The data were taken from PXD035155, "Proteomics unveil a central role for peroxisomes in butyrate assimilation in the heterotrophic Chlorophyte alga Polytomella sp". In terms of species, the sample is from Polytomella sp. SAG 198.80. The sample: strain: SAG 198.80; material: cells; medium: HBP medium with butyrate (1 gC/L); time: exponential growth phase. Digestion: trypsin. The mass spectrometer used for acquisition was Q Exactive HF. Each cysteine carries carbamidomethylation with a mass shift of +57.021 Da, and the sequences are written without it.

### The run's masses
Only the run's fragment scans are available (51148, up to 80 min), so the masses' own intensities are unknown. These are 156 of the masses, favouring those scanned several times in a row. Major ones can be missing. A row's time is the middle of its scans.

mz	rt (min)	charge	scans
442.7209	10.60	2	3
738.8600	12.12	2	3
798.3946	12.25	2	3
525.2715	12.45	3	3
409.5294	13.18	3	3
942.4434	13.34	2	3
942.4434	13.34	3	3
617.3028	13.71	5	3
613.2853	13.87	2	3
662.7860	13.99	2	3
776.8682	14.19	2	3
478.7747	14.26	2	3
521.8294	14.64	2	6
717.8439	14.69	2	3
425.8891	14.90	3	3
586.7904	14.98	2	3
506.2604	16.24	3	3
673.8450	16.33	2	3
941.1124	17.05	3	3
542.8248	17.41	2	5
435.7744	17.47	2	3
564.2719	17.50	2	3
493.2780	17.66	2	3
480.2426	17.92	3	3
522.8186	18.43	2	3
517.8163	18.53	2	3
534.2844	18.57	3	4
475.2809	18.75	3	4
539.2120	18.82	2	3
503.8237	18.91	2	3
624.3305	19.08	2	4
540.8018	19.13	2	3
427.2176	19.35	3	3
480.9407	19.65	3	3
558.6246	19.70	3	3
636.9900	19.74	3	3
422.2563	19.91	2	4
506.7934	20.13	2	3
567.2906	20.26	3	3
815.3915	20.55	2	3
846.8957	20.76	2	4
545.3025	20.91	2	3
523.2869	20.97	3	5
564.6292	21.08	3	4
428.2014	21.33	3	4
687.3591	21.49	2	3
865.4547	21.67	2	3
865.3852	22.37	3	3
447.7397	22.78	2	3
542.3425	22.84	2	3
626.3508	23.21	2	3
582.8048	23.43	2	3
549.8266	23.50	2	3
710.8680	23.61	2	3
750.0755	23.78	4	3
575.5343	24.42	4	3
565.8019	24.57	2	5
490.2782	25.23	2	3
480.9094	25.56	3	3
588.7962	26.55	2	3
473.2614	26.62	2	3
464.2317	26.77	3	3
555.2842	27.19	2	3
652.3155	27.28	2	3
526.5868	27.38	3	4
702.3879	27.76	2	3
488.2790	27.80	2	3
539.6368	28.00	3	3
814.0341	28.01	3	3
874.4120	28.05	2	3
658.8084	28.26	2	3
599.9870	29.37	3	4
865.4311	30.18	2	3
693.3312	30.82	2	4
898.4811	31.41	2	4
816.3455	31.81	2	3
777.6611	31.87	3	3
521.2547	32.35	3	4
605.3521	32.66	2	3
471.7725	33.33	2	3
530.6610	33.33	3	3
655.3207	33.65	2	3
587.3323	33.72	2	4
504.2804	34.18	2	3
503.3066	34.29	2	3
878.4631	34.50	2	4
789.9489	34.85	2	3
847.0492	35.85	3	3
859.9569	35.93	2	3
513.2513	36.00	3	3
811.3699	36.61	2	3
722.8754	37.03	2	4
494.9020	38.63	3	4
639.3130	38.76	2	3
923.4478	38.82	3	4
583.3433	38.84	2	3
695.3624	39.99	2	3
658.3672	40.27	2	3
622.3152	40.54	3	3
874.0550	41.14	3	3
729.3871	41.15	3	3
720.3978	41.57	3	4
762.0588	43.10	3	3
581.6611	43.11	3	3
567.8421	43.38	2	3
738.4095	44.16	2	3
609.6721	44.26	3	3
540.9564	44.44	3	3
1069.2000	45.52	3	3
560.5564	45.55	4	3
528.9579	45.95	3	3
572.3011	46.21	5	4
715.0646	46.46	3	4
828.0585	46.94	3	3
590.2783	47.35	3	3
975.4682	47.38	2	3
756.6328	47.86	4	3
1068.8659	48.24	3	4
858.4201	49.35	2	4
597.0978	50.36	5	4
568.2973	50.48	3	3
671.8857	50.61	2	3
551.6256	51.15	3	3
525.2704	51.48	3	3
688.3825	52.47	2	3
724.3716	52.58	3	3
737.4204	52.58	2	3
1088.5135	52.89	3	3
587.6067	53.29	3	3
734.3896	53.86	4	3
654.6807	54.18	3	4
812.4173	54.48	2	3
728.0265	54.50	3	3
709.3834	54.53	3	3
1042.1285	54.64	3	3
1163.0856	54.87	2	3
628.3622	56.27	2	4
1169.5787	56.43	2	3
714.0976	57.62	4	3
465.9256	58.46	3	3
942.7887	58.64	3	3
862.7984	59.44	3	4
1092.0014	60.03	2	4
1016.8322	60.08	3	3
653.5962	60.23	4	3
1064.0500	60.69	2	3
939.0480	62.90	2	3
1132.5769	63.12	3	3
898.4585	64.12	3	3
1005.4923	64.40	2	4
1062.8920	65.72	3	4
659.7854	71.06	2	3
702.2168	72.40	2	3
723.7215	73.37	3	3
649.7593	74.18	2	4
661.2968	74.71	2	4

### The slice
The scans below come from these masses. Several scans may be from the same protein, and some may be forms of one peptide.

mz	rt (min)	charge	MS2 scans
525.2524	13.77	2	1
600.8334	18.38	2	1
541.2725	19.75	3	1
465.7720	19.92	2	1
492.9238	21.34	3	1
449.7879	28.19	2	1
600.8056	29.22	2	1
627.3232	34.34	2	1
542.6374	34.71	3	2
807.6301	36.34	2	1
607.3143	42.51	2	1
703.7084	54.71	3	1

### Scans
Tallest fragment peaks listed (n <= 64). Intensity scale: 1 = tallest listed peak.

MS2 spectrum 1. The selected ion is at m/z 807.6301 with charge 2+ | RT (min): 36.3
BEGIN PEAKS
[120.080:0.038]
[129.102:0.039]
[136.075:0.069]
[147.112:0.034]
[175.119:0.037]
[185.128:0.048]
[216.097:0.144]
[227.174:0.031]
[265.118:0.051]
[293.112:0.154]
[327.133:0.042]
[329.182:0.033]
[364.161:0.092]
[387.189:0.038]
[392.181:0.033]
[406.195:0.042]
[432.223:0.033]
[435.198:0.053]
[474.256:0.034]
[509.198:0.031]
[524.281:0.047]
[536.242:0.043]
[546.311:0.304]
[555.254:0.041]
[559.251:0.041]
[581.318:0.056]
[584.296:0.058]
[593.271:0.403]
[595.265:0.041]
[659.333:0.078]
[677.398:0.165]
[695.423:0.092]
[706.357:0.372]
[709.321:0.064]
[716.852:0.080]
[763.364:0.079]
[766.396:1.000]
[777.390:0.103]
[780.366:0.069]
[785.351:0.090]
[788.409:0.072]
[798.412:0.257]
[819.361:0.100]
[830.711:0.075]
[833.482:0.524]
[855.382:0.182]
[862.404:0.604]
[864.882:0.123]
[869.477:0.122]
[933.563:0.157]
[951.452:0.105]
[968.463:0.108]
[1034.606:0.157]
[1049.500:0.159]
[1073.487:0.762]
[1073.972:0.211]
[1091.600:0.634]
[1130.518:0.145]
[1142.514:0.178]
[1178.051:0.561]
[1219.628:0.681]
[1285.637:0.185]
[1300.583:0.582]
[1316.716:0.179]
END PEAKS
Best hit: no reliable match

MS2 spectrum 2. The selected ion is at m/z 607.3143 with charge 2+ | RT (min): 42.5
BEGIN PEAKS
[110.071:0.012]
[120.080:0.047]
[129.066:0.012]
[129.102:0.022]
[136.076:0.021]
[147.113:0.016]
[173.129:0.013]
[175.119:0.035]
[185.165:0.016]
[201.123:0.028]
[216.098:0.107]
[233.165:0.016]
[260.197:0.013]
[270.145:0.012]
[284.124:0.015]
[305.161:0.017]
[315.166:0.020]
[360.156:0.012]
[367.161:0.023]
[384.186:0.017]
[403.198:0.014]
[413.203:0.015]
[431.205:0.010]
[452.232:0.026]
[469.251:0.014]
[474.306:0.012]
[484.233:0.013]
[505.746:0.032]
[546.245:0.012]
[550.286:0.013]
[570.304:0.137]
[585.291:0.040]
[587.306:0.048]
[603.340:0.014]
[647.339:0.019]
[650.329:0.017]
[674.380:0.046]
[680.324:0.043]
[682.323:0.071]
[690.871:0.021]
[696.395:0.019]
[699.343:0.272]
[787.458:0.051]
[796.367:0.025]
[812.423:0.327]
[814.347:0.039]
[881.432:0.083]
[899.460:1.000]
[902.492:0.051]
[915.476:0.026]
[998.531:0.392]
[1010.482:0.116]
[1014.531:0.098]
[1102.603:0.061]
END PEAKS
Best hit: TNVSIETFFR
Certainty: confident, 99%
Matched peaks:
BEGIN PEAKS
[110.071:0.012] <unknown>
[120.080:0.047] <imm(F)>
[129.066:0.012] <unknown>
[129.102:0.022] <unknown>
[136.076:0.021] <unknown>
[147.113:0.016] <unknown>
[173.129:0.013] <internal SI-28>
[175.119:0.035] <y1>
[185.165:0.016] <unknown>
[201.123:0.028] <internal SI>
[216.098:0.107] <b2>
[233.165:0.016] <unknown>
[260.197:0.013] <unknown>
[270.145:0.012] <unknown>
[284.124:0.015] <unknown>
[305.161:0.017] <y2-17>
[315.166:0.020] <b3>
[360.156:0.012] <unknown>
[367.161:0.023] <unknown>
[384.186:0.017] <b4-18>
[403.198:0.014] <unknown>
[413.203:0.015] <unknown>
[431.205:0.010] <unknown>
[452.232:0.026] <y3-17>
[469.251:0.014] <y3>
[474.306:0.012] <unknown>
[484.233:0.013] <unknown>
[505.746:0.032] <unknown>
[546.245:0.012] <unknown>
[550.286:0.013] <unknown>
[570.304:0.137] <y4>
[585.291:0.040] <unknown>
[587.306:0.048] <unknown>
[603.340:0.014] <unknown>
[647.339:0.019] <unknown>
[650.329:0.017] <unknown>
[674.380:0.046] <unknown>
[680.324:0.043] <unknown>
[682.323:0.071] <y5-17>
[690.871:0.021] <unknown>
[696.395:0.019] <unknown>
[699.343:0.272] <y5>
[787.458:0.051] <unknown>
[796.367:0.025] <unknown>
[812.423:0.327] <y6>
[814.347:0.039] <unknown>
[881.432:0.083] <unknown>
[899.460:1.000] <y7>
[902.492:0.051] <unknown>
[915.476:0.026] <unknown>
[998.531:0.392] <y8>
[1010.482:0.116] <unknown>
[1014.531:0.098] <unknown>
[1102.603:0.061] <unknown>
END PEAKS

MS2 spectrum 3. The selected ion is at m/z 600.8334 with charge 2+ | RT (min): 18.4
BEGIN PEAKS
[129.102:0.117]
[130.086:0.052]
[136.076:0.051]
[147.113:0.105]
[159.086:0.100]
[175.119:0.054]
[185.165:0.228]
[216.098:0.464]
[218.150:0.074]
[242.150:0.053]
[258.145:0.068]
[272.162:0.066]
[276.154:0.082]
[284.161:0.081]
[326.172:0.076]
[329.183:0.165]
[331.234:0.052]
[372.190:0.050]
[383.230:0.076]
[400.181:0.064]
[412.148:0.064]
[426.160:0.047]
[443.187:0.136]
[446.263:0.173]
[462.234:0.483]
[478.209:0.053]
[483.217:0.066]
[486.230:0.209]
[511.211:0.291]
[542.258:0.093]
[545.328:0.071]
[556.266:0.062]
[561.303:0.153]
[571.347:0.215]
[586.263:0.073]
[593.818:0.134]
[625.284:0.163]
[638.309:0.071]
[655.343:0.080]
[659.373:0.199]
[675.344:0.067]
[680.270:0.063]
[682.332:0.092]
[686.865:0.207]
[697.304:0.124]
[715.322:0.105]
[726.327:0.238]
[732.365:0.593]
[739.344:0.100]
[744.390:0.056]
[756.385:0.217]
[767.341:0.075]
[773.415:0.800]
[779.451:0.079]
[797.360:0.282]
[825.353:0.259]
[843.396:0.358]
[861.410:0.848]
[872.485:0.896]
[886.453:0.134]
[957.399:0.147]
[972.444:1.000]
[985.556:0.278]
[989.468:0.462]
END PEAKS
Best hit: TNIVNNVDIAK
Certainty: confident, 99%
Matched peaks:
BEGIN PEAKS
[129.102:0.117] <y1-18>
[130.086:0.052] <y1-17>
[136.076:0.051] <unknown>
[147.113:0.105] <y1>
[159.086:0.100] <unknown>
[175.119:0.054] <unknown>
[185.165:0.228] <unknown>
[216.098:0.464] <b2>
[218.150:0.074] <y2>
[242.150:0.053] <unknown>
[258.145:0.068] <unknown>
[272.162:0.066] <unknown>
[276.154:0.082] <unknown>
[284.161:0.081] <unknown>
[326.172:0.076] <unknown>
[329.183:0.165] <b3>
[331.234:0.052] <y3>
[372.190:0.050] <unknown>
[383.230:0.076] <unknown>
[400.181:0.064] <unknown>
[412.148:0.064] <unknown>
[426.160:0.047] <unknown>
[443.187:0.136] <internal NNVD>
[446.263:0.173] <y4>
[462.234:0.483] <unknown>
[478.209:0.053] <unknown>
[483.217:0.066] <unknown>
[486.230:0.209] <unknown>
[511.211:0.291] <unknown>
[542.258:0.093] <unknown>
[545.328:0.071] <y5>
[556.266:0.062] <unknown>
[561.303:0.153] <unknown>
[571.347:0.215] <unknown>
[586.263:0.073] <unknown>
[593.818:0.134] <unknown>
[625.284:0.163] <unknown>
[638.309:0.071] <unknown>
[655.343:0.080] <unknown>
[659.373:0.199] <y6>
[675.344:0.067] <unknown>
[680.270:0.063] <unknown>
[682.332:0.092] <unknown>
[686.865:0.207] <unknown>
[697.304:0.124] <unknown>
[715.322:0.105] <unknown>
[726.327:0.238] <unknown>
[732.365:0.593] <unknown>
[739.344:0.100] <unknown>
[744.390:0.056] <unknown>
[756.385:0.217] <y7-17>
[767.341:0.075] <unknown>
[773.415:0.800] <y7>
[779.451:0.079] <unknown>
[797.360:0.282] <unknown>
[825.353:0.259] <unknown>
[843.396:0.358] <unknown>
[861.410:0.848] <unknown>
[872.485:0.896] <y8>
[886.453:0.134] <unknown>
[957.399:0.147] <unknown>
[972.444:1.000] <unknown>
[985.556:0.278] <unknown>
[989.468:0.462] <unknown>
END PEAKS
Probably co-isolated: VLQEGNVWEK (2+, m/z 601.31): y2 (276.154) | y3 (462.234) | y4 (561.303) | y5 (675.344) | y6 (732.365) | y7 (861.410) | y8 (989.468)

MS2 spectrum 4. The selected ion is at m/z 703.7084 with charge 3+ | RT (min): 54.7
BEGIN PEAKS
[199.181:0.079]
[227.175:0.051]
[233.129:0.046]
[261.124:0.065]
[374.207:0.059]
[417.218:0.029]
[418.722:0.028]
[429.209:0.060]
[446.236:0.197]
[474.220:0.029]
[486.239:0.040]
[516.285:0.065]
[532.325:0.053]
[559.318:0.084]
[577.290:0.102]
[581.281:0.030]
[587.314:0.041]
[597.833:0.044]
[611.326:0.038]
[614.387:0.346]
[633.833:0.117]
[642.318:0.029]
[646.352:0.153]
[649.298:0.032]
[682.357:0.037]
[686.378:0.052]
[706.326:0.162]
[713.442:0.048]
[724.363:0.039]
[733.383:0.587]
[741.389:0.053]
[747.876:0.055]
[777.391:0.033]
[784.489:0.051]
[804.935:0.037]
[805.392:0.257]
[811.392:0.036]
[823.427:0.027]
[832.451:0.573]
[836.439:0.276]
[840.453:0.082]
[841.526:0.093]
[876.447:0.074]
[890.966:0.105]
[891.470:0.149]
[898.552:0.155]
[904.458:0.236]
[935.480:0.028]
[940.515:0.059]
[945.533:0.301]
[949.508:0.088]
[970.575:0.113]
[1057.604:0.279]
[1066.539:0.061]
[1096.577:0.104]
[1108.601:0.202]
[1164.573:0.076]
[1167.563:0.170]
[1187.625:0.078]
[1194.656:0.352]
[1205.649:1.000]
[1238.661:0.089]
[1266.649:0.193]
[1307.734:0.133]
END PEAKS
Best hit: unassigned
A peptide near this m/z would explain some peaks: LLVTASDVIHSWAVPSLGIK (3+, m/z 702.74): b2 (227.175) | y6 (614.387) | y8 (784.489) | y9 (970.575) | y10 (1057.604) | y11 (1194.656)

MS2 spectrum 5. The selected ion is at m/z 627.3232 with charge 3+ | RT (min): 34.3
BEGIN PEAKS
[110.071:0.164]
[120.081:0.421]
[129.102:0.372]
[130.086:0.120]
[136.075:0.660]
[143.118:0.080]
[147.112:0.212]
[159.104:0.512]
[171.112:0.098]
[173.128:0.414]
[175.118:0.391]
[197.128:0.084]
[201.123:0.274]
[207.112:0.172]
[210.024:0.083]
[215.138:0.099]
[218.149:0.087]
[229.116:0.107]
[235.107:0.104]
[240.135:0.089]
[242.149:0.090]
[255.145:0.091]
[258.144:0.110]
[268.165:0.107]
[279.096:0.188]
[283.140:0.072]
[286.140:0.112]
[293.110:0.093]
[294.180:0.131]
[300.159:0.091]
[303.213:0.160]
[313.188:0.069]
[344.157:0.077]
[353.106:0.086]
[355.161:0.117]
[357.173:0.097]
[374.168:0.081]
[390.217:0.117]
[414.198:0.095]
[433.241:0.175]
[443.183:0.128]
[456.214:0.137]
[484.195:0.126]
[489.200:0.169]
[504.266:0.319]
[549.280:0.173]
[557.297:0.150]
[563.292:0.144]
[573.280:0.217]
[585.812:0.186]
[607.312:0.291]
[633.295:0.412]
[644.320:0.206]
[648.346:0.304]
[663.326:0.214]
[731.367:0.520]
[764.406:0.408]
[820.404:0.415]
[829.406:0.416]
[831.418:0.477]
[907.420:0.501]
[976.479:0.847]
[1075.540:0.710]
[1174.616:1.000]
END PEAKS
Best hit: unassigned

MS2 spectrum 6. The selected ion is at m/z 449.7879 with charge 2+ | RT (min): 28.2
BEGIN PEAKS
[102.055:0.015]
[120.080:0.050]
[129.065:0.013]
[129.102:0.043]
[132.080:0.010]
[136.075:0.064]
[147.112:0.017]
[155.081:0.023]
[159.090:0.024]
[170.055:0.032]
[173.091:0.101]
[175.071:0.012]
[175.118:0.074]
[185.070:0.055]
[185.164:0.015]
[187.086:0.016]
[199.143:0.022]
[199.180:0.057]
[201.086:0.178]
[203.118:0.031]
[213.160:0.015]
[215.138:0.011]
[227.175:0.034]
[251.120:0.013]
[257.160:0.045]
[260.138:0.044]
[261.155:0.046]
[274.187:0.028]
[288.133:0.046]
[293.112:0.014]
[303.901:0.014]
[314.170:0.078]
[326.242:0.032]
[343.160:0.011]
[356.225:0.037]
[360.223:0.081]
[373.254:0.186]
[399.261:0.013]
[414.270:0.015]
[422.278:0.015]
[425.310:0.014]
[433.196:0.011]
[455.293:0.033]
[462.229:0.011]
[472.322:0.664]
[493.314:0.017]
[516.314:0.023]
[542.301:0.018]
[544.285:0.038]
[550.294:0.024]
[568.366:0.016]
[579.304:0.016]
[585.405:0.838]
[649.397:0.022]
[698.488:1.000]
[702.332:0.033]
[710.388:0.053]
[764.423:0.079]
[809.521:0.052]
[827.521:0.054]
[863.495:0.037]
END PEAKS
Best hit: AELLVVVR
Certainty: confident, 99%
Matched peaks:
BEGIN PEAKS
[102.055:0.015] <imm(E)>
[120.080:0.050] <unknown>
[129.065:0.013] <unknown>
[129.102:0.043] <unknown>
[132.080:0.010] <unknown>
[136.075:0.064] <unknown>
[147.112:0.017] <unknown>
[155.081:0.023] <unknown>
[159.090:0.024] <unknown>
[170.055:0.032] <unknown>
[173.091:0.101] <a2>
[175.071:0.012] <unknown>
[175.118:0.074] <y1>
[185.070:0.055] <unknown>
[185.164:0.015] <internal LV-28>
[187.086:0.016] <unknown>
[199.143:0.022] <internal VV>
[199.180:0.057] <internal LL-28>
[201.086:0.178] <b2>
[203.118:0.031] <unknown>
[213.160:0.015] <internal LV>
[215.138:0.011] <unknown>
[227.175:0.034] <internal LL>
[251.120:0.013] <unknown>
[257.160:0.045] <y2-17>
[260.138:0.044] <unknown>
[261.155:0.046] <unknown>
[274.187:0.028] <y2>
[288.133:0.046] <unknown>
[293.112:0.014] <unknown>
[303.901:0.014] <unknown>
[314.170:0.078] <b3>
[326.242:0.032] <internal LLV>
[343.160:0.011] <unknown>
[356.225:0.037] <y3-17>
[360.223:0.081] <unknown>
[373.254:0.186] <y3>
[399.261:0.013] <unknown>
[414.270:0.015] <y7(2+)>
[422.278:0.015] <unknown>
[425.310:0.014] <internal LLVV>
[433.196:0.011] <unknown>
[455.293:0.033] <y4-17>
[462.229:0.011] <unknown>
[472.322:0.664] <y4>
[493.314:0.017] <unknown>
[516.314:0.023] <unknown>
[542.301:0.018] <unknown>
[544.285:0.038] <unknown>
[550.294:0.024] <unknown>
[568.366:0.016] <unknown>
[579.304:0.016] <unknown>
[585.405:0.838] <y5>
[649.397:0.022] <unknown>
[698.488:1.000] <y6>
[702.332:0.033] <unknown>
[710.388:0.053] <unknown>
[764.423:0.079] <unknown>
[809.521:0.052] <y7-18>
[827.521:0.054] <unknown>
[863.495:0.037] <unknown>
END PEAKS

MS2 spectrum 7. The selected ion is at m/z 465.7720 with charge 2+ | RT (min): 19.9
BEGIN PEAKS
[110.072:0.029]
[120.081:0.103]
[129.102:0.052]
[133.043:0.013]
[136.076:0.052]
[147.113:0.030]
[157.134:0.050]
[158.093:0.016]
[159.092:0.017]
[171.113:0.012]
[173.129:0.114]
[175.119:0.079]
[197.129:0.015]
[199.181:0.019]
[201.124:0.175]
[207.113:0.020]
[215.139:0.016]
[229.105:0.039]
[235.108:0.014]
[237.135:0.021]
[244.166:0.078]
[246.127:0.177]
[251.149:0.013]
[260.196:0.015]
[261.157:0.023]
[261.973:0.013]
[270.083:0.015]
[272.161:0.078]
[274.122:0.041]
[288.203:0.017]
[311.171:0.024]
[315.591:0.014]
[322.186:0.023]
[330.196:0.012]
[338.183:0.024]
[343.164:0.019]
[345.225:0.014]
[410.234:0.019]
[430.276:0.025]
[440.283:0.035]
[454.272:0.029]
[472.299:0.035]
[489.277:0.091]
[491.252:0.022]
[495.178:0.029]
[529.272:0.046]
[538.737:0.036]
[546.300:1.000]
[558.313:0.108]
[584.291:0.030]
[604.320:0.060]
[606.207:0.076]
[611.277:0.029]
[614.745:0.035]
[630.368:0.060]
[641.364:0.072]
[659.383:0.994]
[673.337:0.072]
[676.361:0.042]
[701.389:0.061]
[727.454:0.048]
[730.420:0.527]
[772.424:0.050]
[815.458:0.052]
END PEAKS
Best hit: SLAIGGSLGR
Certainty: confident, 99%
Matched peaks:
BEGIN PEAKS
[110.072:0.029] <unknown>
[120.081:0.103] <unknown>
[129.102:0.052] <unknown>
[133.043:0.013] <unknown>
[136.076:0.052] <unknown>
[147.113:0.030] <unknown>
[157.134:0.050] <unknown>
[158.093:0.016] <y1-17>
[159.092:0.017] <unknown>
[171.113:0.012] <internal IG>
[173.129:0.114] <a2>
[175.119:0.079] <y1>
[197.129:0.015] <unknown>
[199.181:0.019] <unknown>
[201.124:0.175] <b2>
[207.113:0.020] <unknown>
[215.139:0.016] <unknown>
[229.105:0.039] <unknown>
[235.108:0.014] <unknown>
[237.135:0.021] <unknown>
[244.166:0.078] <a3>
[246.127:0.177] <unknown>
[251.149:0.013] <unknown>
[260.196:0.015] <unknown>
[261.157:0.023] <unknown>
[261.973:0.013] <unknown>
[270.083:0.015] <unknown>
[272.161:0.078] <b3>
[274.122:0.041] <unknown>
[288.203:0.017] <unknown>
[311.171:0.024] <unknown>
[315.591:0.014] <unknown>
[322.186:0.023] <unknown>
[330.196:0.012] <y7(2+)>
[338.183:0.024] <unknown>
[343.164:0.019] <unknown>
[345.225:0.014] <y3>
[410.234:0.019] <unknown>
[430.276:0.025] <unknown>
[440.283:0.035] <unknown>
[454.272:0.029] <unknown>
[472.299:0.035] <unknown>
[489.277:0.091] <y5>
[491.252:0.022] <unknown>
[495.178:0.029] <unknown>
[529.272:0.046] <y6-17>
[538.737:0.036] <unknown>
[546.300:1.000] <y6>
[558.313:0.108] <unknown>
[584.291:0.030] <unknown>
[604.320:0.060] <unknown>
[606.207:0.076] <unknown>
[611.277:0.029] <unknown>
[614.745:0.035] <unknown>
[630.368:0.060] <unknown>
[641.364:0.072] <unknown>
[659.383:0.994] <y7>
[673.337:0.072] <unknown>
[676.361:0.042] <unknown>
[701.389:0.061] <unknown>
[727.454:0.048] <unknown>
[730.420:0.527] <y8>
[772.424:0.050] <unknown>
[815.458:0.052] <unknown>
END PEAKS

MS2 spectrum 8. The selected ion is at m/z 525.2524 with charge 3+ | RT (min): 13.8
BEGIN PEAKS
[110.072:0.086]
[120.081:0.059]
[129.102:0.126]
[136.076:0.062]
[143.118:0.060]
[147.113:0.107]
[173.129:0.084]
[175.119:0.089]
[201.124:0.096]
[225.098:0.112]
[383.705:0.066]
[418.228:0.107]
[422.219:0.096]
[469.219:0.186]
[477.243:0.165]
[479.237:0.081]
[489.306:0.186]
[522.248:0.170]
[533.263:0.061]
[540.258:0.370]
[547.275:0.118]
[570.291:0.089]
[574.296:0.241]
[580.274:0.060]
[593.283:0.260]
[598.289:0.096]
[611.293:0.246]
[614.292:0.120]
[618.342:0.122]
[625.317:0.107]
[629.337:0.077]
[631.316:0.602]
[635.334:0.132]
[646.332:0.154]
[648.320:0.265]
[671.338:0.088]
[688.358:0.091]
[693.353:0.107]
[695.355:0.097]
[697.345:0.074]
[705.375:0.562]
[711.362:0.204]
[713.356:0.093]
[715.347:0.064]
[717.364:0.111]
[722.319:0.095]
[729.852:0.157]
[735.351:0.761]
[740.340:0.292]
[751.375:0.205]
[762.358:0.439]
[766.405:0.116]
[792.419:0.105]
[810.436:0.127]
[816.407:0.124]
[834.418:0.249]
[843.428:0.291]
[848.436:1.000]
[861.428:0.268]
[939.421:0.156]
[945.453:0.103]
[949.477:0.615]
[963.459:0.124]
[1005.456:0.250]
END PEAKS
Best hit: HSPFAAEESEGSVVK
Certainty: confident, 99%
Matched peaks:
BEGIN PEAKS
[110.072:0.086] <imm(H)>
[120.081:0.059] <imm(F)>
[129.102:0.126] <y1-18>
[136.076:0.062] <unknown>
[143.118:0.060] <unknown>
[147.113:0.107] <y1>
[173.129:0.084] <y3(2+)>
[175.119:0.089] <unknown>
[201.124:0.096] <unknown>
[225.098:0.112] <b2>
[383.705:0.066] <unknown>
[418.228:0.107] <unknown>
[422.219:0.096] <unknown>
[469.219:0.186] <b4>
[477.243:0.165] <unknown>
[479.237:0.081] <unknown>
[489.306:0.186] <y5>
[522.248:0.170] <b5-18>
[533.263:0.061] <unknown>
[540.258:0.370] <b5>
[547.275:0.118] <unknown>
[570.291:0.089] <unknown>
[574.296:0.241] <unknown>
[580.274:0.060] <unknown>
[593.283:0.260] <b6-18>
[598.289:0.096] <unknown>
[611.293:0.246] <b6>
[614.292:0.120] <unknown>
[618.342:0.122] <y6>
[625.317:0.107] <unknown>
[629.337:0.077] <unknown>
[631.316:0.602] <unknown>
[635.334:0.132] <unknown>
[646.332:0.154] <unknown>
[648.320:0.265] <unknown>
[671.338:0.088] <unknown>
[688.358:0.091] <y7-17>
[693.353:0.107] <unknown>
[695.355:0.097] <unknown>
[697.345:0.074] <unknown>
[705.375:0.562] <y7>
[711.362:0.204] <unknown>
[713.356:0.093] <unknown>
[715.347:0.064] <unknown>
[717.364:0.111] <unknown>
[722.319:0.095] <b7-18>
[729.852:0.157] <unknown>
[735.351:0.761] <unknown>
[740.340:0.292] <b7>
[751.375:0.205] <unknown>
[762.358:0.439] <unknown>
[766.405:0.116] <unknown>
[792.419:0.105] <unknown>
[810.436:0.127] <unknown>
[816.407:0.124] <y8-18>
[834.418:0.249] <y8>
[843.428:0.291] <unknown>
[848.436:1.000] <unknown>
[861.428:0.268] <unknown>
[939.421:0.156] <unknown>
[945.453:0.103] <y9-18>
[949.477:0.615] <unknown>
[963.459:0.124] <y9>
[1005.456:0.250] <unknown>
END PEAKS
Probably co-isolated: VTLSTEGVDK (2+, m/z 524.78): b2 (201.124) | y4 (418.228) | y5 (547.275) | y6 (648.320) | y7 (735.351) | y8 (848.436) | y9 (949.477)

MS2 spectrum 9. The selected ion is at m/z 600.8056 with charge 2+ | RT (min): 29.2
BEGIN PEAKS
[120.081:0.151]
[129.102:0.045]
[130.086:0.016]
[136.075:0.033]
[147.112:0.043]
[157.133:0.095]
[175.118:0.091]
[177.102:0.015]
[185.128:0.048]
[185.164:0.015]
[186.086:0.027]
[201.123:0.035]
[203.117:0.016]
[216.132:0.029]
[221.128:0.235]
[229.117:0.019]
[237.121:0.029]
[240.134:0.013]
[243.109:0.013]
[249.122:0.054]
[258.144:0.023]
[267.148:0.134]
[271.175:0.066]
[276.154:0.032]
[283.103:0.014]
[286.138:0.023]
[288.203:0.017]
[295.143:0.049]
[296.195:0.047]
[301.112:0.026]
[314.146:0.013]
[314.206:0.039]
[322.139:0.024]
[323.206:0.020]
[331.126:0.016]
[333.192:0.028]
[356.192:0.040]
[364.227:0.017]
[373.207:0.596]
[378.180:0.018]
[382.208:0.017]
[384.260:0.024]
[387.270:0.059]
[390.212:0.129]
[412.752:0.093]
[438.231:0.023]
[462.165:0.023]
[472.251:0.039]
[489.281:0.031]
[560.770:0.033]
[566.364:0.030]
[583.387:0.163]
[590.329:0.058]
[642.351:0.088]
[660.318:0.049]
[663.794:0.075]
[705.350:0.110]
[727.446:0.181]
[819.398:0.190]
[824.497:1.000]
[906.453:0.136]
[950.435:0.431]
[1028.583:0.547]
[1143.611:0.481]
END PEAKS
Best hit: no confident match

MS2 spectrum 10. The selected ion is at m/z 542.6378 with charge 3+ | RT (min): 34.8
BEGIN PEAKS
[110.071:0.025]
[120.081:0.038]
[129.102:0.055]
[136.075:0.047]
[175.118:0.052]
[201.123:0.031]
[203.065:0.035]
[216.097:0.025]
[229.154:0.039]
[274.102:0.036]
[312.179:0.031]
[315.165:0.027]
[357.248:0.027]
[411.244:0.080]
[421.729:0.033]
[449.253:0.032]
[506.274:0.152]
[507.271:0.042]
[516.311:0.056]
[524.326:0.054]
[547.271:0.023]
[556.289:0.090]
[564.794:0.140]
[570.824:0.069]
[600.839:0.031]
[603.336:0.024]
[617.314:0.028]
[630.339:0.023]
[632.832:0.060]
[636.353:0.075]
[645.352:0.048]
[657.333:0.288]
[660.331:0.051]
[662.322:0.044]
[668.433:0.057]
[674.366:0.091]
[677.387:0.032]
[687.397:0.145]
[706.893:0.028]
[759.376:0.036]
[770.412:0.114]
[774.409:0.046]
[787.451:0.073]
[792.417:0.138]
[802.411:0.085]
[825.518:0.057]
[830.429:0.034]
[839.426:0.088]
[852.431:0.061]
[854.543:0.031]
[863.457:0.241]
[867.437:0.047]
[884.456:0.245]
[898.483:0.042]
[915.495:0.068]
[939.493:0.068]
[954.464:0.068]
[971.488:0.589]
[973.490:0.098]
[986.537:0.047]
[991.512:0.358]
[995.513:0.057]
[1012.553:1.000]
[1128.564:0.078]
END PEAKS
Best hit: SDALVKPLDYLVHR
Certainty: confident, 99%
Matched peaks:
BEGIN PEAKS
[110.071:0.025] <imm(H)>
[120.081:0.038] <unknown>
[129.102:0.055] <unknown>
[136.075:0.047] <imm(Y)>
[175.118:0.052] <y1>
[201.123:0.031] <unknown>
[203.065:0.035] <b2>
[216.097:0.025] <unknown>
[229.154:0.039] <unknown>
[274.102:0.036] <b3>
[312.179:0.031] <y2>
[315.165:0.027] <unknown>
[357.248:0.027] <unknown>
[411.244:0.080] <y3>
[421.729:0.033] <unknown>
[449.253:0.032] <y7-18(2+)>
[506.274:0.152] <unknown>
[507.271:0.042] <unknown>
[516.311:0.056] <unknown>
[524.326:0.054] <y4>
[547.271:0.023] <unknown>
[556.289:0.090] <unknown>
[564.794:0.140] <unknown>
[570.824:0.069] <y9(2+)>
[600.839:0.031] <unknown>
[603.336:0.024] <unknown>
[617.314:0.028] <unknown>
[630.339:0.023] <unknown>
[632.832:0.060] <unknown>
[636.353:0.075] <unknown>
[645.352:0.048] <unknown>
[657.333:0.288] <unknown>
[660.331:0.051] <unknown>
[662.322:0.044] <unknown>
[668.433:0.057] <unknown>
[674.366:0.091] <unknown>
[677.387:0.032] <unknown>
[687.397:0.145] <y5>
[706.893:0.028] <unknown>
[759.376:0.036] <unknown>
[770.412:0.114] <unknown>
[774.409:0.046] <unknown>
[787.451:0.073] <unknown>
[792.417:0.138] <unknown>
[802.411:0.085] <y6>
[825.518:0.057] <unknown>
[830.429:0.034] <unknown>
[839.426:0.088] <unknown>
[852.431:0.061] <unknown>
[854.543:0.031] <unknown>
[863.457:0.241] <unknown>
[867.437:0.047] <unknown>
[884.456:0.245] <unknown>
[898.483:0.042] <y7-17>
[915.495:0.068] <y7>
[939.493:0.068] <b9>
[954.464:0.068] <unknown>
[971.488:0.589] <unknown>
[973.490:0.098] <unknown>
[986.537:0.047] <unknown>
[991.512:0.358] <unknown>
[995.513:0.057] <y8-17>
[1012.553:1.000] <y8>
[1128.564:0.078] <unknown>
END PEAKS

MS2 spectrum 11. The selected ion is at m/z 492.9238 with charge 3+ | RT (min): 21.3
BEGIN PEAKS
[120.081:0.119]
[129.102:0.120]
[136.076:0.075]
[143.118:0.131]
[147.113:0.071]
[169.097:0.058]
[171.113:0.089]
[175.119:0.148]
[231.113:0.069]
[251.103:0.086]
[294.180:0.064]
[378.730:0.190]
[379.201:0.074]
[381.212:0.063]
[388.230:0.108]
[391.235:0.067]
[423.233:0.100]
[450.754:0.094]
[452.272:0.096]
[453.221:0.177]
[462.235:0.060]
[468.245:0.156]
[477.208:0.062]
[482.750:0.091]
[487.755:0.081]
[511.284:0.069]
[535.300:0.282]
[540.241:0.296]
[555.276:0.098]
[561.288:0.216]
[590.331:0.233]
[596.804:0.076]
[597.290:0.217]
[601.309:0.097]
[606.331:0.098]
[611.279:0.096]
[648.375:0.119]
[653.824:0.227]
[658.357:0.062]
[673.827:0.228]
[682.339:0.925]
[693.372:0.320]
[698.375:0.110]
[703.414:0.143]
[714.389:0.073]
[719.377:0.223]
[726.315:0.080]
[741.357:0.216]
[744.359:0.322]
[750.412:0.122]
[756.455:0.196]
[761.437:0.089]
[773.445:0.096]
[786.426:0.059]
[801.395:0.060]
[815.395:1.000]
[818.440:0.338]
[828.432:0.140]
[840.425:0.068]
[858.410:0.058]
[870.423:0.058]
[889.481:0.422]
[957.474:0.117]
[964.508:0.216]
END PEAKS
Best hit: IGNAFENLTDARR
Certainty: confident, 99%
Matched peaks:
BEGIN PEAKS
[120.081:0.119] <imm(F)>
[129.102:0.120] <unknown>
[136.076:0.075] <unknown>
[143.118:0.131] <a2>
[147.113:0.071] <unknown>
[169.097:0.058] <unknown>
[171.113:0.089] <b2>
[175.119:0.148] <y1>
[231.113:0.069] <unknown>
[251.103:0.086] <unknown>
[294.180:0.064] <unknown>
[378.730:0.190] <unknown>
[379.201:0.074] <unknown>
[381.212:0.063] <unknown>
[388.230:0.108] <unknown>
[391.235:0.067] <unknown>
[423.233:0.100] <y7(2+)>
[450.754:0.094] <unknown>
[452.272:0.096] <unknown>
[453.221:0.177] <unknown>
[462.235:0.060] <unknown>
[468.245:0.156] <unknown>
[477.208:0.062] <unknown>
[482.750:0.091] <unknown>
[487.755:0.081] <y8(2+)>
[511.284:0.069] <unknown>
[535.300:0.282] <unknown>
[540.241:0.296] <unknown>
[555.276:0.098] <unknown>
[561.288:0.216] <y9(2+)>
[590.331:0.233] <unknown>
[596.804:0.076] <y10(2+)>
[597.290:0.217] <unknown>
[601.309:0.097] <y5-17>
[606.331:0.098] <unknown>
[611.279:0.096] <unknown>
[648.375:0.119] <unknown>
[653.824:0.227] <y11(2+)>
[658.357:0.062] <unknown>
[673.827:0.228] <y12-17(2+)>
[682.339:0.925] <y12(2+)>
[693.372:0.320] <unknown>
[698.375:0.110] <unknown>
[703.414:0.143] <unknown>
[714.389:0.073] <y6-17>
[719.377:0.223] <unknown>
[726.315:0.080] <unknown>
[741.357:0.216] <unknown>
[744.359:0.322] <unknown>
[750.412:0.122] <unknown>
[756.455:0.196] <unknown>
[761.437:0.089] <unknown>
[773.445:0.096] <unknown>
[786.426:0.059] <unknown>
[801.395:0.060] <unknown>
[815.395:1.000] <unknown>
[818.440:0.338] <unknown>
[828.432:0.140] <y7-17>
[840.425:0.068] <unknown>
[858.410:0.058] <unknown>
[870.423:0.058] <unknown>
[889.481:0.422] <unknown>
[957.474:0.117] <y8-17>
[964.508:0.216] <unknown>
END PEAKS
Probably co-isolated: KPTPSFQSAFAAAR (3+, m/z 493.60): y4 (388.230) | b5 (511.284) | y5 (535.300) | b6 (658.357) | y7 (693.372)

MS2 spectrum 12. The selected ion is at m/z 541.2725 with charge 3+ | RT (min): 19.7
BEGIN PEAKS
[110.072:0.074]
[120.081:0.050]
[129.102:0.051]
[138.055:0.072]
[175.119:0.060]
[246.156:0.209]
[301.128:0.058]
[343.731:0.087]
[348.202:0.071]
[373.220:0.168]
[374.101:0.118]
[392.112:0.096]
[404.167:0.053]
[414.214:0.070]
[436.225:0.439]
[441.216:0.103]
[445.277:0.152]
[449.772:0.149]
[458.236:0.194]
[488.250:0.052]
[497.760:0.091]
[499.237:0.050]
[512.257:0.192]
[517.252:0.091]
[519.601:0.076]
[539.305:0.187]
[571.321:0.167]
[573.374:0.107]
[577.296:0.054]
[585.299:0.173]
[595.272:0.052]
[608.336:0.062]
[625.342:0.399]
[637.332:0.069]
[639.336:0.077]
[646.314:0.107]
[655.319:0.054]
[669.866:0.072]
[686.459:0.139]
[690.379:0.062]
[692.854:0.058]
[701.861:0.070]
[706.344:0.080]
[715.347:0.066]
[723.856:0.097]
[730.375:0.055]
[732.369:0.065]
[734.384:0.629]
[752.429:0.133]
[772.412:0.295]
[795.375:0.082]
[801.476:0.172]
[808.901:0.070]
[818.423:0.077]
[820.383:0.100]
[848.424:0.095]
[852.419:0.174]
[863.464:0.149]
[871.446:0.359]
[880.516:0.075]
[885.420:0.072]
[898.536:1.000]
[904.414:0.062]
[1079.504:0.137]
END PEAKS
Best hit: none found

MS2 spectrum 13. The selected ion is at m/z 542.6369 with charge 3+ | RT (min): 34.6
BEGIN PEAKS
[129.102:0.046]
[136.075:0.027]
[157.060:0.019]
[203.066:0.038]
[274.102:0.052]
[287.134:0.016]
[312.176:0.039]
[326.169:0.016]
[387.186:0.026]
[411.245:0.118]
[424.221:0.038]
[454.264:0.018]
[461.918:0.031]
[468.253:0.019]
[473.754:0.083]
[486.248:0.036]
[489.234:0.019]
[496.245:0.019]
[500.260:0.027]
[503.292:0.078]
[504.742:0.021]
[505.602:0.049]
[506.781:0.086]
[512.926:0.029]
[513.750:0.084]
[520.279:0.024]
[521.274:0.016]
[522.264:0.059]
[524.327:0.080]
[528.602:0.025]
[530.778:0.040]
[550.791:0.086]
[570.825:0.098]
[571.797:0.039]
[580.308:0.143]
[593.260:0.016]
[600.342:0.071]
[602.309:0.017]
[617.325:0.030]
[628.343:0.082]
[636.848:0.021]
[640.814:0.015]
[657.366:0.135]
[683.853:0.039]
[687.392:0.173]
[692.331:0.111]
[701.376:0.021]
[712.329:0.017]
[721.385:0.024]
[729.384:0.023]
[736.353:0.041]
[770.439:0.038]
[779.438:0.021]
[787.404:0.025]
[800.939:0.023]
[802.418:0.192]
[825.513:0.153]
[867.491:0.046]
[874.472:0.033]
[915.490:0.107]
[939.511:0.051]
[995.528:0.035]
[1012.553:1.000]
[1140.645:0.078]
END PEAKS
Same precursor as scan 10 and at about the same time. Shared peaks include that scan's b9, y2, y3, y4, y5, y6, y8 and y9(2+).
Best hit: SDALVKPLDYLVHR
Certainty: confident, 99%
Matched peaks:
BEGIN PEAKS
[129.102:0.046] <unknown>
[136.075:0.027] <imm(Y)>
[157.060:0.019] <unknown>
[203.066:0.038] <b2>
[274.102:0.052] <b3>
[287.134:0.016] <unknown>
[312.176:0.039] <y2>
[326.169:0.016] <internal PLD>
[387.186:0.026] <b4>
[411.245:0.118] <y3>
[424.221:0.038] <unknown>
[454.264:0.018] <internal KPLD>
[461.918:0.031] <unknown>
[468.253:0.019] <unknown>
[473.754:0.083] <unknown>
[486.248:0.036] <b5>
[489.234:0.019] <internal PLDY>
[496.245:0.019] <unknown>
[500.260:0.027] <unknown>
[503.292:0.078] <unknown>
[504.742:0.021] <unknown>
[505.602:0.049] <unknown>
[506.781:0.086] <y8(2+)>
[512.926:0.029] <unknown>
[513.750:0.084] <unknown>
[520.279:0.024] <unknown>
[521.274:0.016] <unknown>
[522.264:0.059] <unknown>
[524.327:0.080] <y4>
[528.602:0.025] <unknown>
[530.778:0.040] <unknown>
[550.791:0.086] <unknown>
[570.825:0.098] <y9(2+)>
[571.797:0.039] <unknown>
[580.308:0.143] <unknown>
[593.260:0.016] <unknown>
[600.342:0.071] <unknown>
[602.309:0.017] <unknown>
[617.325:0.030] <unknown>
[628.343:0.082] <unknown>
[636.848:0.021] <unknown>
[640.814:0.015] <unknown>
[657.366:0.135] <unknown>
[683.853:0.039] <unknown>
[687.392:0.173] <y5>
[692.331:0.111] <unknown>
[701.376:0.021] <unknown>
[712.329:0.017] <unknown>
[721.385:0.024] <unknown>
[729.384:0.023] <unknown>
[736.353:0.041] <unknown>
[770.439:0.038] <unknown>
[779.438:0.021] <unknown>
[787.404:0.025] <unknown>
[800.939:0.023] <unknown>
[802.418:0.192] <y6>
[825.513:0.153] <unknown>
[867.491:0.046] <unknown>
[874.472:0.033] <unknown>
[915.490:0.107] <unknown>
[939.511:0.051] <b9>
[995.528:0.035] <y8-17>
[1012.553:1.000] <y8>
[1140.645:0.078] <y9>
END PEAKS

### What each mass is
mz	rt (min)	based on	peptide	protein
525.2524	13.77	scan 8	HSPFAAEESEGSVVK	Peptidase S26 domain-containing protein (A0A7S0UZE0)
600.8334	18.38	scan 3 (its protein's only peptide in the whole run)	TNIVNNVDIAK	Translation initiation factor IF2/IF5 domain-containing protein (A0A7S0V1M0) (rests on one peptide)
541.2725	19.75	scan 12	unknown	-
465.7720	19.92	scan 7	SLAIGGSLGR	Uncharacterized protein (A0A7S0UX55)
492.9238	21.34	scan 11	IGNAFENLTDARR	Mitogen-activated protein kinase (A0A7S0YYC0)
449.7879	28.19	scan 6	AELLVVVR	Uncharacterized protein (A0A7S0UYM3)
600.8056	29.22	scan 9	unknown	-
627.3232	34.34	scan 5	unknown	-
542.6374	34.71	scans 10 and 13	SDALVKPLDYLVHR	Uncharacterized protein (A0A7S0UYM3)
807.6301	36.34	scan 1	unknown	-
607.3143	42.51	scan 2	TNVSIETFFR	Peptidase S26 domain-containing protein (A0A7S0UZE0)
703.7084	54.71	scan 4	unknown	-

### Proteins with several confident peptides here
- Scans 2 and 8: 2 peptides of Peptidase S26 domain-containing protein (PPAR00522_LOCUS9435, A0A7S0UZE0, Polytomella parva). These scans cover residues 19-28 and 205-219 of its 308 residues.
- Scans 6, 10 and 13: 2 peptides of Uncharacterized protein (PPAR00522_LOCUS11348, A0A7S0UYM3, Polytomella parva). These scans cover residues 96-109 and 128-135 of its 147 residues.